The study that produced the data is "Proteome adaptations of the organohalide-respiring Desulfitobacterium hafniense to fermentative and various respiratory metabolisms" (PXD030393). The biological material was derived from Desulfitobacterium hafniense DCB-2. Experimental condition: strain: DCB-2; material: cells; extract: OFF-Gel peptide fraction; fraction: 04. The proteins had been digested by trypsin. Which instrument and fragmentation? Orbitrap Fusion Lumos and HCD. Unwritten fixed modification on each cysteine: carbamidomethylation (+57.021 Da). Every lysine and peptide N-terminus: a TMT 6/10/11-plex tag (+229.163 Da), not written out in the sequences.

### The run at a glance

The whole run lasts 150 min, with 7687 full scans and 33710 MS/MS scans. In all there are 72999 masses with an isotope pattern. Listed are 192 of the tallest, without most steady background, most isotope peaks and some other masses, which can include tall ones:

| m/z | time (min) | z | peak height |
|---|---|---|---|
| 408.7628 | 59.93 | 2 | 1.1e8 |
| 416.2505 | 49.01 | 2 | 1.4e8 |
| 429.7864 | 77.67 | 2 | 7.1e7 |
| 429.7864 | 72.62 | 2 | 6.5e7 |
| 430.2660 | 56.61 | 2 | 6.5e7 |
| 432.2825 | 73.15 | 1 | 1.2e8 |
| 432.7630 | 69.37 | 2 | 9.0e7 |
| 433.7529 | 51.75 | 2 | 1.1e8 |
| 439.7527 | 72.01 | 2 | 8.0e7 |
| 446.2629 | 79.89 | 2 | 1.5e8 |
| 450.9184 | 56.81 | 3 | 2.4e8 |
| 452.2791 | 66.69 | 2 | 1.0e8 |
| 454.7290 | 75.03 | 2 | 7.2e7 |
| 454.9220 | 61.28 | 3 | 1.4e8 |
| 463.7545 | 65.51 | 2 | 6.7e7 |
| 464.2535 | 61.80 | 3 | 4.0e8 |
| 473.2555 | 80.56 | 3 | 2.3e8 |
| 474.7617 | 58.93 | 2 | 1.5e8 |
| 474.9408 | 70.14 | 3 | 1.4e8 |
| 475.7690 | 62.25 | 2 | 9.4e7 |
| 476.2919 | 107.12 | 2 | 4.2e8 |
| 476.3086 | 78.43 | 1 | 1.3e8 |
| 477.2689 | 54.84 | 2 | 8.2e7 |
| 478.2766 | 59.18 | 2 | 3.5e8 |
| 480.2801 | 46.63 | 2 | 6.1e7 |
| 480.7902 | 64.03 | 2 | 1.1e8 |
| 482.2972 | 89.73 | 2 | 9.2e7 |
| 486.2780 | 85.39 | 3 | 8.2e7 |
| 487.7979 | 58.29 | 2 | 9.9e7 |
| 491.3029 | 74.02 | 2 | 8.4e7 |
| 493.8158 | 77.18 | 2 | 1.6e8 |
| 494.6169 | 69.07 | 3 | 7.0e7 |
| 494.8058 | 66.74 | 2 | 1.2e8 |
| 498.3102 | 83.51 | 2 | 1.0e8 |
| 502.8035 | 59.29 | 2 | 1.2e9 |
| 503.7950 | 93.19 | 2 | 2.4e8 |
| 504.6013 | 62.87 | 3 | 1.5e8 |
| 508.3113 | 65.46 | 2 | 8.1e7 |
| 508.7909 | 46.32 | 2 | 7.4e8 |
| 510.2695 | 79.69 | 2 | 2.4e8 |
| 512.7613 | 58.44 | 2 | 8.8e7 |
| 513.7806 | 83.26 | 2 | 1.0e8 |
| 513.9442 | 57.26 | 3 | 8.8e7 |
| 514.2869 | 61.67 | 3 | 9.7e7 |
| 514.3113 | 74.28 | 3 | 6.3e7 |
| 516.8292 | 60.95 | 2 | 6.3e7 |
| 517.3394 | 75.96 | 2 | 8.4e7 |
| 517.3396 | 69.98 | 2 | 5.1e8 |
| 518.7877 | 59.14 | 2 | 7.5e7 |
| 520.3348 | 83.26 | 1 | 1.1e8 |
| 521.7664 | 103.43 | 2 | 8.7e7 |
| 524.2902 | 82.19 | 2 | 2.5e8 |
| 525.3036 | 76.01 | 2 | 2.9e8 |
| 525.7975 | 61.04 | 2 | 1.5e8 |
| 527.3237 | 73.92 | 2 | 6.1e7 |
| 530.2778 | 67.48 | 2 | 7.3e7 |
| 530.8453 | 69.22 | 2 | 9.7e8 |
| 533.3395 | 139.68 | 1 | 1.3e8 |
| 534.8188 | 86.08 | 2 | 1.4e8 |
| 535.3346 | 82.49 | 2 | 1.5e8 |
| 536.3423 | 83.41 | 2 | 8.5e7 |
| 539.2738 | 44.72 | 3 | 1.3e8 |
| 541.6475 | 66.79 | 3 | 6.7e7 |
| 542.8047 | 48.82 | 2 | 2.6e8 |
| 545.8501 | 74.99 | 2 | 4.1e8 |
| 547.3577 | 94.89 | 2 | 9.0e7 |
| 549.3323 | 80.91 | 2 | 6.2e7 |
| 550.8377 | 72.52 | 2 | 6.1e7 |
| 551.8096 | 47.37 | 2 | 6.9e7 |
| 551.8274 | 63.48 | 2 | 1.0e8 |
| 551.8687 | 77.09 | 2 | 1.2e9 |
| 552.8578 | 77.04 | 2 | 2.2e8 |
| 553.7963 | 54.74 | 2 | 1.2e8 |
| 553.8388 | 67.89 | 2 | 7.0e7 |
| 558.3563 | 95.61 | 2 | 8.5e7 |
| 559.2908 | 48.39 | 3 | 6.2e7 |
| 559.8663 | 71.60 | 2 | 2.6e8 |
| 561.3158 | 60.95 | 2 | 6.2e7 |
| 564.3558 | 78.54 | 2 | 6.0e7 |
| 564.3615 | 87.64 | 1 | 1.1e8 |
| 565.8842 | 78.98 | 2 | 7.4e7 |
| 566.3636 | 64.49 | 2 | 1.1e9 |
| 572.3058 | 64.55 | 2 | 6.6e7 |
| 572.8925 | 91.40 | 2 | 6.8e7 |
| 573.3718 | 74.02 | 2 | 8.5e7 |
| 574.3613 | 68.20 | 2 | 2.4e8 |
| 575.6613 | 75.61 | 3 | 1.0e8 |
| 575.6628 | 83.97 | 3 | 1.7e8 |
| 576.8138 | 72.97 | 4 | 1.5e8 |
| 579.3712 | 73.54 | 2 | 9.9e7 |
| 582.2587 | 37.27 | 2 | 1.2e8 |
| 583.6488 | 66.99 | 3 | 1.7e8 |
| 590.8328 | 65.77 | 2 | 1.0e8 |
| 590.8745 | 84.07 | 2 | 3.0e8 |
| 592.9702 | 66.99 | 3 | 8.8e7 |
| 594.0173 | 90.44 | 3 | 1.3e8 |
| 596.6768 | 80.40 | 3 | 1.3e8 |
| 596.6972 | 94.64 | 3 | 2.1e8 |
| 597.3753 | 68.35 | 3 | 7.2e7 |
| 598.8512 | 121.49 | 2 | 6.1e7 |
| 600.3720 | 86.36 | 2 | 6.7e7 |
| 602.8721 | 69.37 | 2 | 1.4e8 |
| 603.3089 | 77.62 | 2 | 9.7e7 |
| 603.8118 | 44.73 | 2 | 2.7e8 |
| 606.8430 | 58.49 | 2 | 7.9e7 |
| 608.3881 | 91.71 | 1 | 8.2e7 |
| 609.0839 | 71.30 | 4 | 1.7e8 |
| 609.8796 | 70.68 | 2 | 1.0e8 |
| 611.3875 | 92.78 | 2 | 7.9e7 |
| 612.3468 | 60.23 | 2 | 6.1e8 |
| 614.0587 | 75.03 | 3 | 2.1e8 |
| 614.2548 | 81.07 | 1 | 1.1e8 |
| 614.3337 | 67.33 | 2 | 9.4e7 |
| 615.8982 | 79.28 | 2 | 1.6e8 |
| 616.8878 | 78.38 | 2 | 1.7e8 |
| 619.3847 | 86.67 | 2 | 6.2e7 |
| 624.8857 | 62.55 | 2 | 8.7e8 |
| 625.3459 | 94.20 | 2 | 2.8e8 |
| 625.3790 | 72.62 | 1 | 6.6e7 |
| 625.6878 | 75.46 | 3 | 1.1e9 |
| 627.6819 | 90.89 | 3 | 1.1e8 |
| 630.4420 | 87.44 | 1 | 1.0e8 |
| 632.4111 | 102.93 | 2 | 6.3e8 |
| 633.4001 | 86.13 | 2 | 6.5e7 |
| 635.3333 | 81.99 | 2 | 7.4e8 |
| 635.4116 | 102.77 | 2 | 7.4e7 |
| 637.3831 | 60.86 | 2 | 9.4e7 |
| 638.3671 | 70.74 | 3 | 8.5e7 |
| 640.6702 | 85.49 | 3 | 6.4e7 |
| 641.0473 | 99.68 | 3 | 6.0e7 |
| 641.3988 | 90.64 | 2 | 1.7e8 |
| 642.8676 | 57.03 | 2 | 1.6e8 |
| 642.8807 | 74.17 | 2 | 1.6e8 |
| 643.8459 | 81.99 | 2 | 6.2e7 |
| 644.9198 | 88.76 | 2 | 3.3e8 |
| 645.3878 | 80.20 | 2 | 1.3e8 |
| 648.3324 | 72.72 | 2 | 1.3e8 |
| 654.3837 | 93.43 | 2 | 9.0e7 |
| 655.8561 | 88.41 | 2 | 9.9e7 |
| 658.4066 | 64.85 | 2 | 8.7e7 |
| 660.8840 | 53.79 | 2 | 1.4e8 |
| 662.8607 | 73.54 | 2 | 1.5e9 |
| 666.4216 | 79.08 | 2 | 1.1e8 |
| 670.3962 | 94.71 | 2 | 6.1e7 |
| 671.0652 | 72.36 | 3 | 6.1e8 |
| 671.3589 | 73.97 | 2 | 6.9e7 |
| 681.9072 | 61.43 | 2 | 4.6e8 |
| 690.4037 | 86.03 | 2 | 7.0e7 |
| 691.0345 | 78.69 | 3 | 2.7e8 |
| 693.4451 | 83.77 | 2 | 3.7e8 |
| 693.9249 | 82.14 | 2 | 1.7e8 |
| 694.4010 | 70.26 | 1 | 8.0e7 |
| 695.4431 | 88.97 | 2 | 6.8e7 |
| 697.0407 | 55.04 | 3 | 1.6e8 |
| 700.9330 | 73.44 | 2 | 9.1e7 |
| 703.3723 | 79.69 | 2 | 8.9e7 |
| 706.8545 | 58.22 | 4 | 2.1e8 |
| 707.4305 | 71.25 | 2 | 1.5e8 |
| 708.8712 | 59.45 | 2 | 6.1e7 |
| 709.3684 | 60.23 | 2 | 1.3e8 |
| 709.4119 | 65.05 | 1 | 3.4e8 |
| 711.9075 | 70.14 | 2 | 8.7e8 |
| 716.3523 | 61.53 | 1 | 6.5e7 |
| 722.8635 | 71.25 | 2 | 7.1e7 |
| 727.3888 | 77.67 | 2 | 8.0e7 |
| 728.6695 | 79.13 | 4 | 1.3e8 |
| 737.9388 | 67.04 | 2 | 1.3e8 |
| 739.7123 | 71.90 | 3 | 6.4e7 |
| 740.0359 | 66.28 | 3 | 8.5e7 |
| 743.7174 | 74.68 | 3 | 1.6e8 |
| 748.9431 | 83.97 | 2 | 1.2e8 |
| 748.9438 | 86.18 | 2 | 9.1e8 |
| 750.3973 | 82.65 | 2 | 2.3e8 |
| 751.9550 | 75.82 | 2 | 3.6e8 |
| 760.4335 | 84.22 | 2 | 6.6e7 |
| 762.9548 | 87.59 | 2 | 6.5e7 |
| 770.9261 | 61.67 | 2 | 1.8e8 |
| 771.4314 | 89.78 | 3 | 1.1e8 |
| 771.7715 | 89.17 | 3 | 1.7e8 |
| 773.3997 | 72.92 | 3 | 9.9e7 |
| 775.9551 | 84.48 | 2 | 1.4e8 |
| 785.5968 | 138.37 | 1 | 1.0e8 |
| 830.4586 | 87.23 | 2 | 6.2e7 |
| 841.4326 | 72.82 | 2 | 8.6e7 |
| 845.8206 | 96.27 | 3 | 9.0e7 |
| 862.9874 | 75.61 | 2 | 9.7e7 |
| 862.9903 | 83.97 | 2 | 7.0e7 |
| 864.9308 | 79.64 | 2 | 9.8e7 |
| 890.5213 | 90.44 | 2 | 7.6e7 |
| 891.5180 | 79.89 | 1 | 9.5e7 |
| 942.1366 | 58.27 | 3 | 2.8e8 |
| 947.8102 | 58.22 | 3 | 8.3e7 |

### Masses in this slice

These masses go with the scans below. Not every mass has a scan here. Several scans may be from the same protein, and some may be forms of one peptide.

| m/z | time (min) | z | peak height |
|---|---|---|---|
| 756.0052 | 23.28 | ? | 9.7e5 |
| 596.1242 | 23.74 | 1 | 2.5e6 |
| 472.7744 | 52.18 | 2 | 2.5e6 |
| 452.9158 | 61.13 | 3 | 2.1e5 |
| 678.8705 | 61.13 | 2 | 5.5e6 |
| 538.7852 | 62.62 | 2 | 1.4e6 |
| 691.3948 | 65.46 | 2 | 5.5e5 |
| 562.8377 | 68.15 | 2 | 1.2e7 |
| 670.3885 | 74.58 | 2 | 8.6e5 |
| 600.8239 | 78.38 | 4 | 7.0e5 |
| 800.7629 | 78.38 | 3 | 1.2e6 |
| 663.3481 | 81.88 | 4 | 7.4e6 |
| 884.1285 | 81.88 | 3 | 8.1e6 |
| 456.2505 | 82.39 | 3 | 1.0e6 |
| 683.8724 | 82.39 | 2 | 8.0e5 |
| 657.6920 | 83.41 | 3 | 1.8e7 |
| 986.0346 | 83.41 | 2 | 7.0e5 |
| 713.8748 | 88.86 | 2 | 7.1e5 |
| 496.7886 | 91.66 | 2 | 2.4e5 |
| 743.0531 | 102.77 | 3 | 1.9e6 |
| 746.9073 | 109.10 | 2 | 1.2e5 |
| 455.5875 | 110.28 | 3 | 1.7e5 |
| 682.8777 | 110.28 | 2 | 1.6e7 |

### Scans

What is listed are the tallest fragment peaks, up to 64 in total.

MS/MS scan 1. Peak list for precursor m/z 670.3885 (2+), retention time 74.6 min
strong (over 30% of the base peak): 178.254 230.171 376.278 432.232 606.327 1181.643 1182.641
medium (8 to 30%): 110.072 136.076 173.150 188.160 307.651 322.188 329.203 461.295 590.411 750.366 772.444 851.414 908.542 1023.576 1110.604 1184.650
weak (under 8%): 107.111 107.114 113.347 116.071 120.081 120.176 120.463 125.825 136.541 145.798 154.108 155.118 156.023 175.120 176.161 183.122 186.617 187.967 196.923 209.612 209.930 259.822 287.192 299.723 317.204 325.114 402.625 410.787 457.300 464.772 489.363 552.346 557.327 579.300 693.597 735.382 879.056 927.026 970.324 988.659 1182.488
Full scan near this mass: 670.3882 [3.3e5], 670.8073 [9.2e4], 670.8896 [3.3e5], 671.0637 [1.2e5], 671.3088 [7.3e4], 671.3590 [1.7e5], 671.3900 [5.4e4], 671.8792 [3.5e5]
Peptide: SDFGNTLK
Confidence: high
Protein: Transcriptional regulator, XRE family (Dhaf_0650, B8FVS9)
Assignments: 230.171 [tag ion] | 432.232 [b2] | 376.278 [y1] | 750.366 [b5] | 851.414 [b6] | 908.542 [y6] | 590.411 [y3] | 1023.576 [y7] | 579.300 [b3] | 489.363 [y2] | 317.204 [b1] | 120.081 [Imm-F]

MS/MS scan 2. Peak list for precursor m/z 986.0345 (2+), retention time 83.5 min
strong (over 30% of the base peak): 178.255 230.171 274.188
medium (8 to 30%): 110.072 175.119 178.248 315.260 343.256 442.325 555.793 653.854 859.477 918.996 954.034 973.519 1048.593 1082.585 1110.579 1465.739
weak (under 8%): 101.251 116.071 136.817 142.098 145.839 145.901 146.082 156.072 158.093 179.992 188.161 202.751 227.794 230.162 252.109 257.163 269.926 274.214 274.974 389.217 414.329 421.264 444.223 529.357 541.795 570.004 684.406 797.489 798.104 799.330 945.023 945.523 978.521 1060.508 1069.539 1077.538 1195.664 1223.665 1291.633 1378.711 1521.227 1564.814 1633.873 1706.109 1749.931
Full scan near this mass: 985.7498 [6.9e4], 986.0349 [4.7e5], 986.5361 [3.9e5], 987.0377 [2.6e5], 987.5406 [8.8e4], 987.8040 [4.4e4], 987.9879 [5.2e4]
Peptide: IVSGGTDNHLM(+15.99)LVDVR
Confidence: high
Protein: Serine hydroxymethyltransferase (glyA, B8FZ69)
Assignments: 274.188 [y2] | 230.171 [tag ion] | 343.256 [b1] | 954.034 [precursor-CH4SO^2] | 315.260 [a1] | 973.519 [b8] | 859.477 [b7] | 1048.593 [y9-CH4SO] | 175.119 [y1] | 442.325 [b2] | 1082.585 [a9] | 555.793 [b9^2] | 1110.579 [b9] | 1465.739 [y14-CH4SO] | 110.072 [Imm-H] | 529.357 [b3] | 1223.665 [b10] | 945.523 [a8] | 1564.814 [y15-CH4SO] | 684.406 [y6-CH4SO] | 389.217 [y3] | 797.489 [y7-CH4SO] | 1378.711 [y13-CH4SO] | 1195.664 [a10] | 1633.873 [b14-CH4SO] | 414.329 [a2] | 252.109 [int NH] | 257.163 [y2-NH3] | 158.093 [y1-NH3]

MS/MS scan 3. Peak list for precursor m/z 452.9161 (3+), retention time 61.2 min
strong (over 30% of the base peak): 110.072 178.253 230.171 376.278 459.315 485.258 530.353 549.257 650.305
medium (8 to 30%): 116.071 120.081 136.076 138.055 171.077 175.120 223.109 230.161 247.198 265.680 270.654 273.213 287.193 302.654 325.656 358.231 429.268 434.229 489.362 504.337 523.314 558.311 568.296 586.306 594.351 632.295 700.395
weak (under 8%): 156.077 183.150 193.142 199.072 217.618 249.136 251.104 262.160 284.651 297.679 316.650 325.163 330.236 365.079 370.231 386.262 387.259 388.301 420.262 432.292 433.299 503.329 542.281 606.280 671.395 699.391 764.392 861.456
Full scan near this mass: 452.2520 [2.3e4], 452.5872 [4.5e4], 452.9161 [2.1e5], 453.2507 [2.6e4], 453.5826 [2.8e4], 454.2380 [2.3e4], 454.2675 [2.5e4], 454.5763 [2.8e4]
Peptide: GM(+15.99)DTLAM(+15.99)K
Confidence: high
Protein: Serine hydroxymethyltransferase (glyA, B8FZ69)
Assignments: 376.278 [y1] | 230.171 [tag ion] | 530.353 [y3-CH4SO] | 459.315 [y2-CH4SO] | 485.258 [b3-CH4SO] | 549.257 [b3] | 650.305 [b4] | 287.193 [b1] | 586.306 [b4-CH4SO] | 523.314 [y2] | 632.295 [b4-H2O] | 434.229 [b2] | 594.351 [y3] | 230.161 [y2-CH4SO^2] | 265.680 [y3-CH4SO^2] | 262.160 [y2^2] | 699.391 [b5-CH4SO] | 297.679 [y3^2] | 370.231 [b2-CH4SO]

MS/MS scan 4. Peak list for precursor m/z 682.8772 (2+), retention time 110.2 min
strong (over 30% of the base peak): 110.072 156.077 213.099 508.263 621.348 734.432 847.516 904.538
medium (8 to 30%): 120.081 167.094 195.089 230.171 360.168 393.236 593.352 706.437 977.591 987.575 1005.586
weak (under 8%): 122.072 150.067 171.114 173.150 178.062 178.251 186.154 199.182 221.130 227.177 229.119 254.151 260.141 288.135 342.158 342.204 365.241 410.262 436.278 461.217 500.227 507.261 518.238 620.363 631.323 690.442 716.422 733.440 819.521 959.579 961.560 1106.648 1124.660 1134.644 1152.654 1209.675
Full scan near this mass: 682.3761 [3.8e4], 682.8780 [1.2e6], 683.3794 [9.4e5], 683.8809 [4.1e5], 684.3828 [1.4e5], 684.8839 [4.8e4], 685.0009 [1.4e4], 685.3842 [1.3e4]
Peptide: YDLLIGTFGH
Confidence: high
Protein: FAD linked oxidase domain protein (Dhaf_4518, B8FWM1)
Assignments: 734.432 [b4] | 156.077 [y1] | 508.263 [b2] | 621.348 [b3] | 213.099 [y2] | 110.072 [Imm-H] | 904.538 [b6] | 847.516 [b5] | 120.081 [Imm-F] | 195.089 [y2-H2O] | 230.171 [tag ion] | 987.575 [b7-H2O] | 706.437 [a4] | 1005.586 [b7] | 360.168 [y3] | 593.352 [a3] | 393.236 [b1] | 977.591 [a7] | 518.238 [y5] | 819.521 [a5] | 365.241 [a1] | 1209.675 [b9] | 500.227 [y5-H2O] | 1124.660 [a8] | 461.217 [y4] | 1134.644 [b8-H2O] | 1152.654 [b8] | 631.323 [y6] | 342.204 [int DLL] | 342.158 [y3-H2O] | 716.422 [b4-H2O] | 229.119 [int DL] | 199.182 [int LL-CO] | 227.177 [int LL] | 171.114 [int IG]

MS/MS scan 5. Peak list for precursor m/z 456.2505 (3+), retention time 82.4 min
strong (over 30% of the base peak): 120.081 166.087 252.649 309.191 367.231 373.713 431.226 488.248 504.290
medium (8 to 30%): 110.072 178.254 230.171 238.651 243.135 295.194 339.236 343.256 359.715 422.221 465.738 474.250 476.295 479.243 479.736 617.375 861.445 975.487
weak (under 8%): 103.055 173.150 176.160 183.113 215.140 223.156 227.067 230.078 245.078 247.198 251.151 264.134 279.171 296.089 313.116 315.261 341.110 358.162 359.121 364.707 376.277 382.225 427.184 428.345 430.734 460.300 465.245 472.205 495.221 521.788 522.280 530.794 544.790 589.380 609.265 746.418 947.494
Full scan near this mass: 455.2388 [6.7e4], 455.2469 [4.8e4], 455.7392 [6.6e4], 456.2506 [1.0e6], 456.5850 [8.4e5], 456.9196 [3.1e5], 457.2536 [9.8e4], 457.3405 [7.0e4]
Peptide: HHLEDNILF
Confidence: high
Protein: Glycosyl transferase group 1 (Dhaf_4496, B8FWJ9)
Assignments: 504.290 [b2] | 431.226 [b5^2] | 120.081 [Imm-F] | 367.231 [b1] | 488.248 [b6^2] | 166.087 [y1] | 252.649 [b2^2] | 373.713 [b4^2] | 309.191 [b3^2] | 230.171 [tag ion] | 975.487 [b6] | 110.072 [Imm-H] | 617.375 [b3] | 476.295 [a2] | 861.445 [b5] | 479.736 [b6-NH3^2] | 422.221 [b5-H2O^2] | 339.236 [a1] | 243.135 [int LE] | 479.243 [b6-H2O^2] | 251.151 [int HL] | 341.110 [int EDN-H2O] | 358.162 [int LED] | 279.171 [y2] | 746.418 [b4] | 359.121 [int EDN] | 495.221 [int HLED] | 215.140 [int LE-CO] | 472.205 [int LEDN] | 223.156 [int HL-CO] | 589.380 [a3] | 544.790 [b7^2] | 947.494 [a6] | 227.067 [int ED-H2O] | 245.078 [int ED] | 230.078 [int DN] | 364.707 [b4-H2O^2]

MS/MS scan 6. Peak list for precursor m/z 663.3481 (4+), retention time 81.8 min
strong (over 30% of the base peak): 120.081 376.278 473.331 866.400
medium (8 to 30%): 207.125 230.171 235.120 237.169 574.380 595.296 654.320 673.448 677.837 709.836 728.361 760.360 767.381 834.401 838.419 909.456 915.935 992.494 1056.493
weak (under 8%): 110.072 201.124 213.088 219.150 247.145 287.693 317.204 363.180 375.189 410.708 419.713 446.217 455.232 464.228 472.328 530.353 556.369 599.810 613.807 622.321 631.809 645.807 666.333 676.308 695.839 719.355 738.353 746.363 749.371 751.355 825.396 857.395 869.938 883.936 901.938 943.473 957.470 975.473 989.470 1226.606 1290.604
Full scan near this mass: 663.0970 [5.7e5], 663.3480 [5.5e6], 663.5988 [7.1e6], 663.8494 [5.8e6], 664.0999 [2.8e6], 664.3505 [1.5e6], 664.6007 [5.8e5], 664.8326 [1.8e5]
Peptide: SYDATAAM(+15.99)PHQTPDVFVTPK
Confidence: high
Protein: FAD linked oxidase domain protein (Dhaf_4518, B8FWM1)
Assignments: 473.331 [y2] | 866.400 [b14^2] | 120.081 [Imm-F] | 376.278 [y1] | 574.380 [y3] | 237.169 [y2^2] | 909.456 [b7] | 1056.493 [b8] | 760.360 [b12^2] | 992.494 [b8-CH4SO] | 709.836 [b11^2] | 595.296 [b3] | 915.935 [b15^2] | 230.171 [tag ion] | 838.419 [b6] | 767.381 [b5] | 207.125 [int PH-CO] | 235.120 [int PH] | 673.448 [y4] | 645.807 [b10^2] | 666.333 [b4] | 989.470 [b16^2] | 676.308 [int PHQTPD] | 751.355 [b12-H2O^2] | 213.088 [int PD] | 363.180 [int PHQ] | 219.150 [int VF-CO] | 749.371 [b5-H2O] | 857.395 [b14-H2O^2] | 464.228 [int PHQT] | 556.369 [y3-H2O] | 201.124 [int VT] | 287.693 [y3^2] | 317.204 [b1] | 1226.606 [b10-CH4SO] | 247.145 [int VF] | 110.072 [Imm-H] | 1290.604 [b10]

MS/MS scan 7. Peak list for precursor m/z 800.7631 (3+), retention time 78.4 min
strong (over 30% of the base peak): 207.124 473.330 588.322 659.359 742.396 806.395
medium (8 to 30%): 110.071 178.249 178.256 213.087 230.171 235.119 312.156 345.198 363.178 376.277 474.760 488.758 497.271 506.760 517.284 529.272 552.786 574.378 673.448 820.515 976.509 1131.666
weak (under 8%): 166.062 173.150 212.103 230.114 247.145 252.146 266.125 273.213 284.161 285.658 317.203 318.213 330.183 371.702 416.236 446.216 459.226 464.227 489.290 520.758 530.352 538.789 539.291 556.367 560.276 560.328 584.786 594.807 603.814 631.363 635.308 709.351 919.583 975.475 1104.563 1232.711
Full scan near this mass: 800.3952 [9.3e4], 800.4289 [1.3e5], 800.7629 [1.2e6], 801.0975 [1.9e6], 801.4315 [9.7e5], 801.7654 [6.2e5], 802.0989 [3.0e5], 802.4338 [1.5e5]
Relative to scan 6, the neutral mass is about 250.10 Da lighter. The peaks in common include that scan's y1, y2, y3 and y4. Shifted by that mass: scan 6's b3 to 345.198 (b1 here), b4 to 416.236 (b2 here), b5 to 517.284 (b3 here), b6 to 588.322 (b4 here), b7 to 659.359 (b5 here).
Peptide: DATAAM(+15.99)PHQTPDVFVTPK
Confidence: high
Protein: FAD linked oxidase domain protein (Dhaf_4518, B8FWM1)
Assignments: 473.330 [y2] | 659.359 [b5] | 742.396 [b6-CH4SO] | 588.322 [b4] | 806.395 [b6] | 207.124 [int PH-CO] | 235.119 [int PH] | 376.277 [y1] | 574.378 [y3] | 230.171 [tag ion] | 312.156 [int PDV] | 110.071 [Imm-H] | 517.284 [b3] | 1131.666 [y8] | 213.087 [int PD] | 345.198 [b1] | 673.448 [y4] | 820.515 [y5] | 976.509 [b8-CH4SO] | 363.178 [int PHQ] | 584.786 [b9^2] | 631.363 [a5] | 520.758 [b8^2] | 459.226 [int PDVF] | 317.203 [a1] | 919.583 [y6] | 416.236 [b2] | 489.290 [a3] | 266.125 [int HQ] | 560.328 [a4] | 212.103 [int QT-H2O] | 556.367 [y3-H2O] | 1232.711 [y9] | 247.145 [int VF] | 464.227 [int PHQT] | 635.308 [b10^2] | 230.114 [int QT] | 1104.563 [b9-CH4SO]

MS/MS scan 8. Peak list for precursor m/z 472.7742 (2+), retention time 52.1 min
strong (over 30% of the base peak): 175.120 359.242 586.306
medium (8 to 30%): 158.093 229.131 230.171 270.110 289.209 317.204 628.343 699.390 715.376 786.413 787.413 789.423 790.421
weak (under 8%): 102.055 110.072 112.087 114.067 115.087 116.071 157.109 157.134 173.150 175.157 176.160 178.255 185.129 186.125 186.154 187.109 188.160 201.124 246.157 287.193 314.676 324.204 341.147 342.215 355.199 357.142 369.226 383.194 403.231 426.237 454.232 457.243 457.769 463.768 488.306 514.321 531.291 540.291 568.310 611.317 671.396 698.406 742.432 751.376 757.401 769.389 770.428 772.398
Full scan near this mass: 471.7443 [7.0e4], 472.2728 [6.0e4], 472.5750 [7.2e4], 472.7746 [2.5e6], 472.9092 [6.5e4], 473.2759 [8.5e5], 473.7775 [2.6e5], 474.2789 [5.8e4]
Peptide: SPGDIAR
Confidence: low
Protein: Flagellar M-ring protein (Dhaf_4150, B8FTR6), if the peptide is right
Assignments: 586.306 [b4] | 359.242 [y3] | 175.120 [y1] | 230.171 [tag ion] | 628.343 [y6] | 317.204 [b1] | 270.110 [int PGD] | 699.390 [b5] | 289.209 [a1] | 158.093 [y1-NH3] | 229.131 [y2-NH3] | 611.317 [y6-NH3] | 383.194 [int PGDI] | 770.428 [b6] | 246.157 [y2] | 454.232 [int PGDIA] | 112.087 [Imm-R-NH3] | 531.291 [y5] | 342.215 [y3-NH3] | 185.129 [int IA] | 742.432 [a6] | 671.396 [a5] | 463.768 [precursor-H2O^2] | 457.243 [y4-NH3] | 157.134 [int IA-CO] | 157.109 [y1-H2O] | 314.676 [y6^2]

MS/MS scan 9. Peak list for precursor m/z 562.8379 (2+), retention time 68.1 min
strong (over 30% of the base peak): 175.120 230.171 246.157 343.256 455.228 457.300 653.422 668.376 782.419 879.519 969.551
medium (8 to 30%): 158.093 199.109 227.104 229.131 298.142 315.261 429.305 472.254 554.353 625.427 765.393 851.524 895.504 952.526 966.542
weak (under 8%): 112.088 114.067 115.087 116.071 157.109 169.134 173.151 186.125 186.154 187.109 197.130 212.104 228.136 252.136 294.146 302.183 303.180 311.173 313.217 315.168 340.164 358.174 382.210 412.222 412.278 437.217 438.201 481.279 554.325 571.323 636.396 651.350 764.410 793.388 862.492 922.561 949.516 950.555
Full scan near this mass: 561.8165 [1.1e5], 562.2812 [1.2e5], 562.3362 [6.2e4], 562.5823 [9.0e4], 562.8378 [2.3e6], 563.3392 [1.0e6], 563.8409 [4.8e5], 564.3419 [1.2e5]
Peptide: LNPVPEAR
Confidence: high
Protein: FAD linked oxidase domain protein (Dhaf_4518, B8FWM1)
Assignments: 457.300 [b2] | 246.157 [y2] | 230.171 [tag ion] | 653.422 [b4] | 668.376 [y6] | 175.120 [y1] | 782.419 [y7] | 343.256 [b1] | 455.228 [y4-NH3] | 879.519 [b6] | 625.427 [a4] | 315.261 [a1] | 472.254 [y4] | 554.353 [b3] | 227.104 [int PE] | 229.131 [y2-NH3] | 298.142 [int PEA] | 429.305 [a2] | 765.393 [y7-NH3] | 158.093 [y1-NH3] | 851.524 [a6] | 199.109 [int PE-CO] | 311.173 [int NPV] | 169.134 [int PV-CO] | 212.104 [int NP] | 554.325 [precursor-NH3^2] | 651.350 [y6-NH3] | 950.555 [b7] | 571.323 [y5] | 112.088 [Imm-R-NH3] | 862.492 [b6-NH3] | 636.396 [b4-NH3] | 197.130 [int PV] | 922.561 [a7] | 764.410 [y7-H2O] | 157.109 [y1-H2O] | 358.174 [y3-NH3]

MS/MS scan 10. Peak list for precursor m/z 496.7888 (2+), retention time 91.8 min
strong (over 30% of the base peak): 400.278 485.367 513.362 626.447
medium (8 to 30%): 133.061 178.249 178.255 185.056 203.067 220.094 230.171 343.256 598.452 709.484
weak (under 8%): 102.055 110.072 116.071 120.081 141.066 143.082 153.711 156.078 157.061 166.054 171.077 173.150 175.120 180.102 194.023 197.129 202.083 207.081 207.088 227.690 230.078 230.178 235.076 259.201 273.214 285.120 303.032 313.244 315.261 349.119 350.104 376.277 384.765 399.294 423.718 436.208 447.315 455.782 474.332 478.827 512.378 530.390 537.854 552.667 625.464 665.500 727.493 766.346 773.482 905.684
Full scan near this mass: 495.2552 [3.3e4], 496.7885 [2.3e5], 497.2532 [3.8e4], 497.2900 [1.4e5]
Peptide: LGLIM(+15.99)SN
Confidence: high
Protein: histidine kinase (Dhaf_2790, B8FX95)
Assignments: 513.362 [b3] | 626.447 [b4] | 400.278 [b2] | 485.367 [a3] | 133.061 [y1] | 203.067 [y2-NH3] | 230.171 [tag ion] | 220.094 [y2] | 343.256 [b1] | 598.452 [a4] | 709.484 [b5-CH4SO] | 207.081 [int M(+15.99)S-CO] | 202.083 [y2-H2O] | 235.076 [int M(+15.99)S] | 315.261 [a1] | 773.482 [b5] | 349.119 [y3-H2O] | 350.104 [y3-NH3]

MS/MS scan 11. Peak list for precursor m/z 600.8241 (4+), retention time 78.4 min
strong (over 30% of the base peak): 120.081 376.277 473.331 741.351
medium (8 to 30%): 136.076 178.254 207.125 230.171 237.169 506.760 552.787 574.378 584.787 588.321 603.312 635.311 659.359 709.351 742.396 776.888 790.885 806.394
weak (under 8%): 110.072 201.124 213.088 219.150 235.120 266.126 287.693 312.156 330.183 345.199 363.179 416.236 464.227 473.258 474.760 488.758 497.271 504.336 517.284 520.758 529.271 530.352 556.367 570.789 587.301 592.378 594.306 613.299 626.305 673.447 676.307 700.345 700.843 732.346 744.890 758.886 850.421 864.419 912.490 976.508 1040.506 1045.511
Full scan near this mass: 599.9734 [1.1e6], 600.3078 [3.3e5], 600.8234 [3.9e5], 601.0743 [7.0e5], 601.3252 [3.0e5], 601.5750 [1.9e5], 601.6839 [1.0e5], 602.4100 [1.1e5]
Same neutral mass as scan 7, in a different charge state and at about the same time. Recurring here: that scan's b6, b8^2, b9^2, b10^2, y1, y2, y3 and y4.
Peptide: DATAAM(+15.99)PHQTPDVFVTPK
Confidence: high
Protein: FAD linked oxidase domain protein (Dhaf_4518, B8FWM1)
Assignments: 473.331 [y2] | 120.081 [Imm-F] | 376.277 [y1] | 741.351 [b12^2] | 237.169 [y2^2] | 635.311 [b10^2] | 806.394 [b6] | 230.171 [tag ion] | 659.359 [b5] | 790.885 [b13^2] | 574.378 [y3] | 584.787 [b9^2] | 742.396 [b6-CH4SO] | 207.125 [int PH-CO] | 588.321 [b4] | 520.758 [b8^2] | 864.419 [b14^2] | 213.088 [int PD] | 626.305 [b10-H2O^2] | 673.447 [y4] | 235.120 [int PH] | 110.072 [Imm-H] | 201.124 [int VT] | 1040.506 [b8] | 732.346 [b12-H2O^2] | 676.307 [int PHQTPD] | 312.156 [int PDV] | 363.179 [int PHQ] | 517.284 [b3] | 976.508 [b8-CH4SO] | 464.227 [int PHQT] | 345.199 [b1] | 556.367 [y3-H2O] | 416.236 [b2] | 287.693 [y3^2] | 266.126 [int HQ]

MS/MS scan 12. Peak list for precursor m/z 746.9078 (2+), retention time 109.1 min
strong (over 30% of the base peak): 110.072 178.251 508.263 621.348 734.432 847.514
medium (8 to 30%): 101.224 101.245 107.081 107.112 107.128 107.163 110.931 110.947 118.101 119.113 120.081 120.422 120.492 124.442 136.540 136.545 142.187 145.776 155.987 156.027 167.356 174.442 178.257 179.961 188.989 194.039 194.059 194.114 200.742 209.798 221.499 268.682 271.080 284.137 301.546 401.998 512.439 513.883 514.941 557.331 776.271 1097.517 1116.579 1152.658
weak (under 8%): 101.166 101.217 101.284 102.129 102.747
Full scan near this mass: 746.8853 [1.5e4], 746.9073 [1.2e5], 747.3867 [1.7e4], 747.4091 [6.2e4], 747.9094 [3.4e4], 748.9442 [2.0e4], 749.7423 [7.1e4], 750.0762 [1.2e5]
Relative to scan 4, this peptide measures about 128.06 Da heavier. The peaks in common include that scan's b2, b3, b4, b5 and b8. Shifted by that mass: that scan's y1 to 284.137 (y3 here).
Peptide: YDLLIGTFGHAG
Confidence: high
Protein: FAD linked oxidase domain protein (Dhaf_4518, B8FWM1)
Assignments: 734.432 [b4] | 110.072 [Imm-H] | 508.263 [b2] | 847.514 [b5] | 621.348 [b3] | 120.081 [Imm-F] | 284.137 [y3] | 1152.658 [b8]

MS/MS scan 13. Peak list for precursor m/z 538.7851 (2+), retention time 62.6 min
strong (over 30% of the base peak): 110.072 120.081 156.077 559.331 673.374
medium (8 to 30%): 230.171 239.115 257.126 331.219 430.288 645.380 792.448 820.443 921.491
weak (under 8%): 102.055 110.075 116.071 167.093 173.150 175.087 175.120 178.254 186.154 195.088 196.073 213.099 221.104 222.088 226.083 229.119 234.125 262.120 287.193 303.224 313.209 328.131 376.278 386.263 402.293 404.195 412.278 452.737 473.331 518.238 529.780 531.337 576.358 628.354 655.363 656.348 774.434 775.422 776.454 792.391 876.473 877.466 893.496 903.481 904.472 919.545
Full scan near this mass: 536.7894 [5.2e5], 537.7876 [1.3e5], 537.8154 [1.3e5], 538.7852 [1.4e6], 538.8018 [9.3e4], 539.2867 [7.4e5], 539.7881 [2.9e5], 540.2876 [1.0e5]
Peptide: TVENFTH
Confidence: high
Protein: FAD linked oxidase domain protein (Dhaf_4518, B8FWM1)
Assignments: 156.077 [y1] | 673.374 [b4] | 110.072 [Imm-H] | 559.331 [b3] | 120.081 [Imm-F] | 792.448 [a5] | 820.443 [b5] | 430.288 [b2] | 331.219 [b1] | 645.380 [a4] | 257.126 [y2] | 230.171 [tag ion] | 239.115 [y2-H2O] | 921.491 [b6] | 531.337 [a3] | 402.293 [a2] | 893.496 [a6] | 903.481 [b6-H2O] | 303.224 [a1] | 655.363 [b4-H2O] | 412.278 [b2-H2O] | 102.055 [Imm-E] | 404.195 [y3] | 656.348 [b4-NH3] | 904.472 [b6-NH3] | 229.119 [int VE] | 518.238 [y4] | 262.120 [int NF] | 234.125 [int NF-CO] | 529.780 [precursor-H2O^2]

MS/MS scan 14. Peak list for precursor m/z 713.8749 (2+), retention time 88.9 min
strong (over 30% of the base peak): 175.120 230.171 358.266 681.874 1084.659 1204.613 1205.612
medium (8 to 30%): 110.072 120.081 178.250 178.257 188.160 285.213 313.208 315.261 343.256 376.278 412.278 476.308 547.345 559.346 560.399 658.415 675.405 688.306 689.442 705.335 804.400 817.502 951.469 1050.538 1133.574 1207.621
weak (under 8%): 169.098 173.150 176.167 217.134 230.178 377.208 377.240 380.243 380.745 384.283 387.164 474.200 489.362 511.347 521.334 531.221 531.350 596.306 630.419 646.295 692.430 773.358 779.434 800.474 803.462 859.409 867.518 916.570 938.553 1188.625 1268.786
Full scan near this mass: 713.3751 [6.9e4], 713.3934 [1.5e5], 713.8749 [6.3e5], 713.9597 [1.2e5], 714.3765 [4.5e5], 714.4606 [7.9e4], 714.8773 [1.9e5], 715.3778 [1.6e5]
Peptide: M(+15.99)VFVGPFNDR
Confidence: fairly high
Protein: Glycosyl transferase group 1 (Dhaf_4496, B8FWJ9)
Assignments: 230.171 [tag ion] | 681.874 [precursor-CH4SO^2] | 175.120 [y1] | 559.346 [b3-CH4SO] | 1050.538 [y9] | 951.469 [y8] | 658.415 [b4-CH4SO] | 705.335 [y6] | 688.306 [y6-NH3] | 412.278 [b2-CH4SO] | 120.081 [Imm-F] | 804.400 [y7] | 377.208 [b1] | 387.164 [y3-NH3] | 1188.625 [b9-CH4SO] | 779.434 [b5]
Looks chimeric with: IPAVQEAIK (2+), giving 376.278 [y1] | 489.362 [y2] | 511.347 [b3] | 560.399 [y3] | 689.442 [y4] | 817.502 [y5] | 867.518 [b6] | 916.570 [y6] | 938.553 [b7] | 1084.659 [y8]

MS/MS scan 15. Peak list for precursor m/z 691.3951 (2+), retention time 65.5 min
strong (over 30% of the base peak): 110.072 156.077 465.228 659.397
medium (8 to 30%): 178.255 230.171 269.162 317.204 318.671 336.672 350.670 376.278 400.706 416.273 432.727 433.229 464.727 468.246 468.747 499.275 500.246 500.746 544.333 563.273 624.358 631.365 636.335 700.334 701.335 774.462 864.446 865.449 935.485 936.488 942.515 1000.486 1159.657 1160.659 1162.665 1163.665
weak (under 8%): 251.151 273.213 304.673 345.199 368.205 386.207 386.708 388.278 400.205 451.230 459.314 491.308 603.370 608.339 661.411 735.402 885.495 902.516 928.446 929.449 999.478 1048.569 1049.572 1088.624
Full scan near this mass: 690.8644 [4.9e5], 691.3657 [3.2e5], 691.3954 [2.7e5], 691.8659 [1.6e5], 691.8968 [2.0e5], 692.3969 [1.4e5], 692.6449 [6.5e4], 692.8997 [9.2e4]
Peptide: SVQSM(+15.99)LDK
Confidence: fairly high
Protein: Flagellar M-ring protein (Dhaf_4150, B8FTR6)
Assignments: 659.397 [precursor-CH4SO^2] | 230.171 [tag ion] | 376.278 [y1] | 317.204 [b1] | 942.515 [b7-CH4SO] | 774.462 [y5-CH4SO] | 544.333 [b3] | 416.273 [b2] | 631.365 [b4] | 388.278 [a2] | 1049.572 [y7-NH3 isotope] | 1048.569 [y7-NH3] | 603.370 [a4] | 902.516 [y6-CH4SO] | 491.308 [y2]

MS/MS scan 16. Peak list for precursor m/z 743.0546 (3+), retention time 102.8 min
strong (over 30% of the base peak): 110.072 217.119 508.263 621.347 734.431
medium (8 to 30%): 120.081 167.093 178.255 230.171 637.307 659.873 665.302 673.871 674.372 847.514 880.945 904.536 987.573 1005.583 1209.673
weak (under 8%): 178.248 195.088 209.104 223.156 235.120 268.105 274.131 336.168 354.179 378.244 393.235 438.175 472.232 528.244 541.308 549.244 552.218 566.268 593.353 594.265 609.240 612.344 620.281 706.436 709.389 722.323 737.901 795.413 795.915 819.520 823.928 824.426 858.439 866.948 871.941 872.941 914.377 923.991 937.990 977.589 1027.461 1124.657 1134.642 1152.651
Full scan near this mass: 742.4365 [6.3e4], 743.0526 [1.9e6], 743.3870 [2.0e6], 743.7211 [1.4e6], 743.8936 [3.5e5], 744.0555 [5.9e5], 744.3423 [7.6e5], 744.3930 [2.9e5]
Relative to scan 12, the neutral mass is about 734.34 Da heavier. The peaks in common include that scan's b2, b3, b4, b5 and b8.
Peptide: YDLLIGTFGHAGDGNLHPT
Confidence: high
Protein: FAD linked oxidase domain protein (Dhaf_4518, B8FWM1)
Assignments: 110.072 [Imm-H] | 217.119 [y2] | 734.431 [b4] | 508.263 [b2] | 621.347 [b3] | 847.514 [b5] | 1209.673 [b9] | 880.945 [b15^2] | 230.171 [tag ion] | 904.536 [b6] | 987.573 [b7-H2O] | 120.081 [Imm-F] | 1005.583 [b7] | 167.093 [int GH-CO] | 674.372 [b10^2 isotope] | 673.871 [b10^2] | 795.915 [b13^2 isotope] | 235.120 [int HP] | 1152.651 [b8] | 706.436 [a4] | 709.389 [b11^2] | 393.235 [b1] | 795.413 [b13^2] | 1134.642 [b8-H2O] | 195.088 [int GH] | 209.104 [int HA] | 824.426 [b14^2 isotope] | 977.589 [a7] | 354.179 [y3] | 819.520 [a5] | 871.941 [b15-H2O^2] | 737.901 [b12^2] | 336.168 [y3-H2O] | 593.353 [a3] | 823.928 [b14^2] | 1124.657 [a8]

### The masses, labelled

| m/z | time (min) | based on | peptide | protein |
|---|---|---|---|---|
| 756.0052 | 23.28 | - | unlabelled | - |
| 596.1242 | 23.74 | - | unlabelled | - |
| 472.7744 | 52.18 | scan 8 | SPGDIAR (uncertain) | Flagellar M-ring protein (B8FTR6), if the peptide is right |
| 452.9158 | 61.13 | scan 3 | GM(+15.99)DTLAM(+15.99)K | glyA |
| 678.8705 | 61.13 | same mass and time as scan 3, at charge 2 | GM(+15.99)DTLAM(+15.99)K | glyA |
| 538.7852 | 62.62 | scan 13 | TVENFTH | FAD linked oxidase domain protein (B8FWM1) |
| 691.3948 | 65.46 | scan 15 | SVQSM(+15.99)LDK | Flagellar M-ring protein (B8FTR6) |
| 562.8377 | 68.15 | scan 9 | LNPVPEAR | FAD linked oxidase domain protein (B8FWM1) |
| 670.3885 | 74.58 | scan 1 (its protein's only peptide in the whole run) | SDFGNTLK | Transcriptional regulator, XRE family (B8FVS9) (rests on one peptide) |
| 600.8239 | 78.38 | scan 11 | DATAAM(+15.99)PHQTPDVFVTPK | FAD linked oxidase domain protein (B8FWM1) |
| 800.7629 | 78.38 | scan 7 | DATAAM(+15.99)PHQTPDVFVTPK | FAD linked oxidase domain protein (B8FWM1) |
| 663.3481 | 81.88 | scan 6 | SYDATAAM(+15.99)PHQTPDVFVTPK | FAD linked oxidase domain protein (B8FWM1) |
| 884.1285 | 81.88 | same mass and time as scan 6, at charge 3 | SYDATAAM(+15.99)PHQTPDVFVTPK | FAD linked oxidase domain protein (B8FWM1) |
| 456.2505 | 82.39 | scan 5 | HHLEDNILF | Glycosyl transferase group 1 (B8FWJ9) |
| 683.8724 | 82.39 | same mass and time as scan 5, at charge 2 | HHLEDNILF | Glycosyl transferase group 1 (B8FWJ9) |
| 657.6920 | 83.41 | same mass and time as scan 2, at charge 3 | IVSGGTDNHLM(+15.99)LVDVR | glyA |
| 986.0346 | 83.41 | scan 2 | IVSGGTDNHLM(+15.99)LVDVR | glyA |
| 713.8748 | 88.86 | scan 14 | M(+15.99)VFVGPFNDR | Glycosyl transferase group 1 (B8FWJ9) |
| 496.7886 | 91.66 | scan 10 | LGLIM(+15.99)SN | histidine kinase (B8FX95) |
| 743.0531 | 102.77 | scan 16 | YDLLIGTFGHAGDGNLHPT | FAD linked oxidase domain protein (B8FWM1) |
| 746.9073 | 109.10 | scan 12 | YDLLIGTFGHAG | FAD linked oxidase domain protein (B8FWM1) |
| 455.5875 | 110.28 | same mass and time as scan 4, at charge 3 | YDLLIGTFGH | FAD linked oxidase domain protein (B8FWM1) |
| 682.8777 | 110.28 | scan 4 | YDLLIGTFGH | FAD linked oxidase domain protein (B8FWM1) |

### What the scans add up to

- Scans 2 and 3: 2 peptides of Serine hydroxymethyltransferase (glyA, B8FZ69). These scans cover residues 307-322 and 371-378 of its 417 residues.
- Scans 4, 6, 7, 9, 11, 12, 13 and 16: 7 peptides of FAD linked oxidase domain protein (Dhaf_4518, B8FWM1). These scans cover residues 30-49, 214-221, 261-267 and 364-382 of its 462 residues.
- Scans 5 and 14: 2 peptides of Glycosyl transferase group 1 (Dhaf_4496, B8FWJ9). These scans cover residues 219-228 and 241-249 of its 374 residues.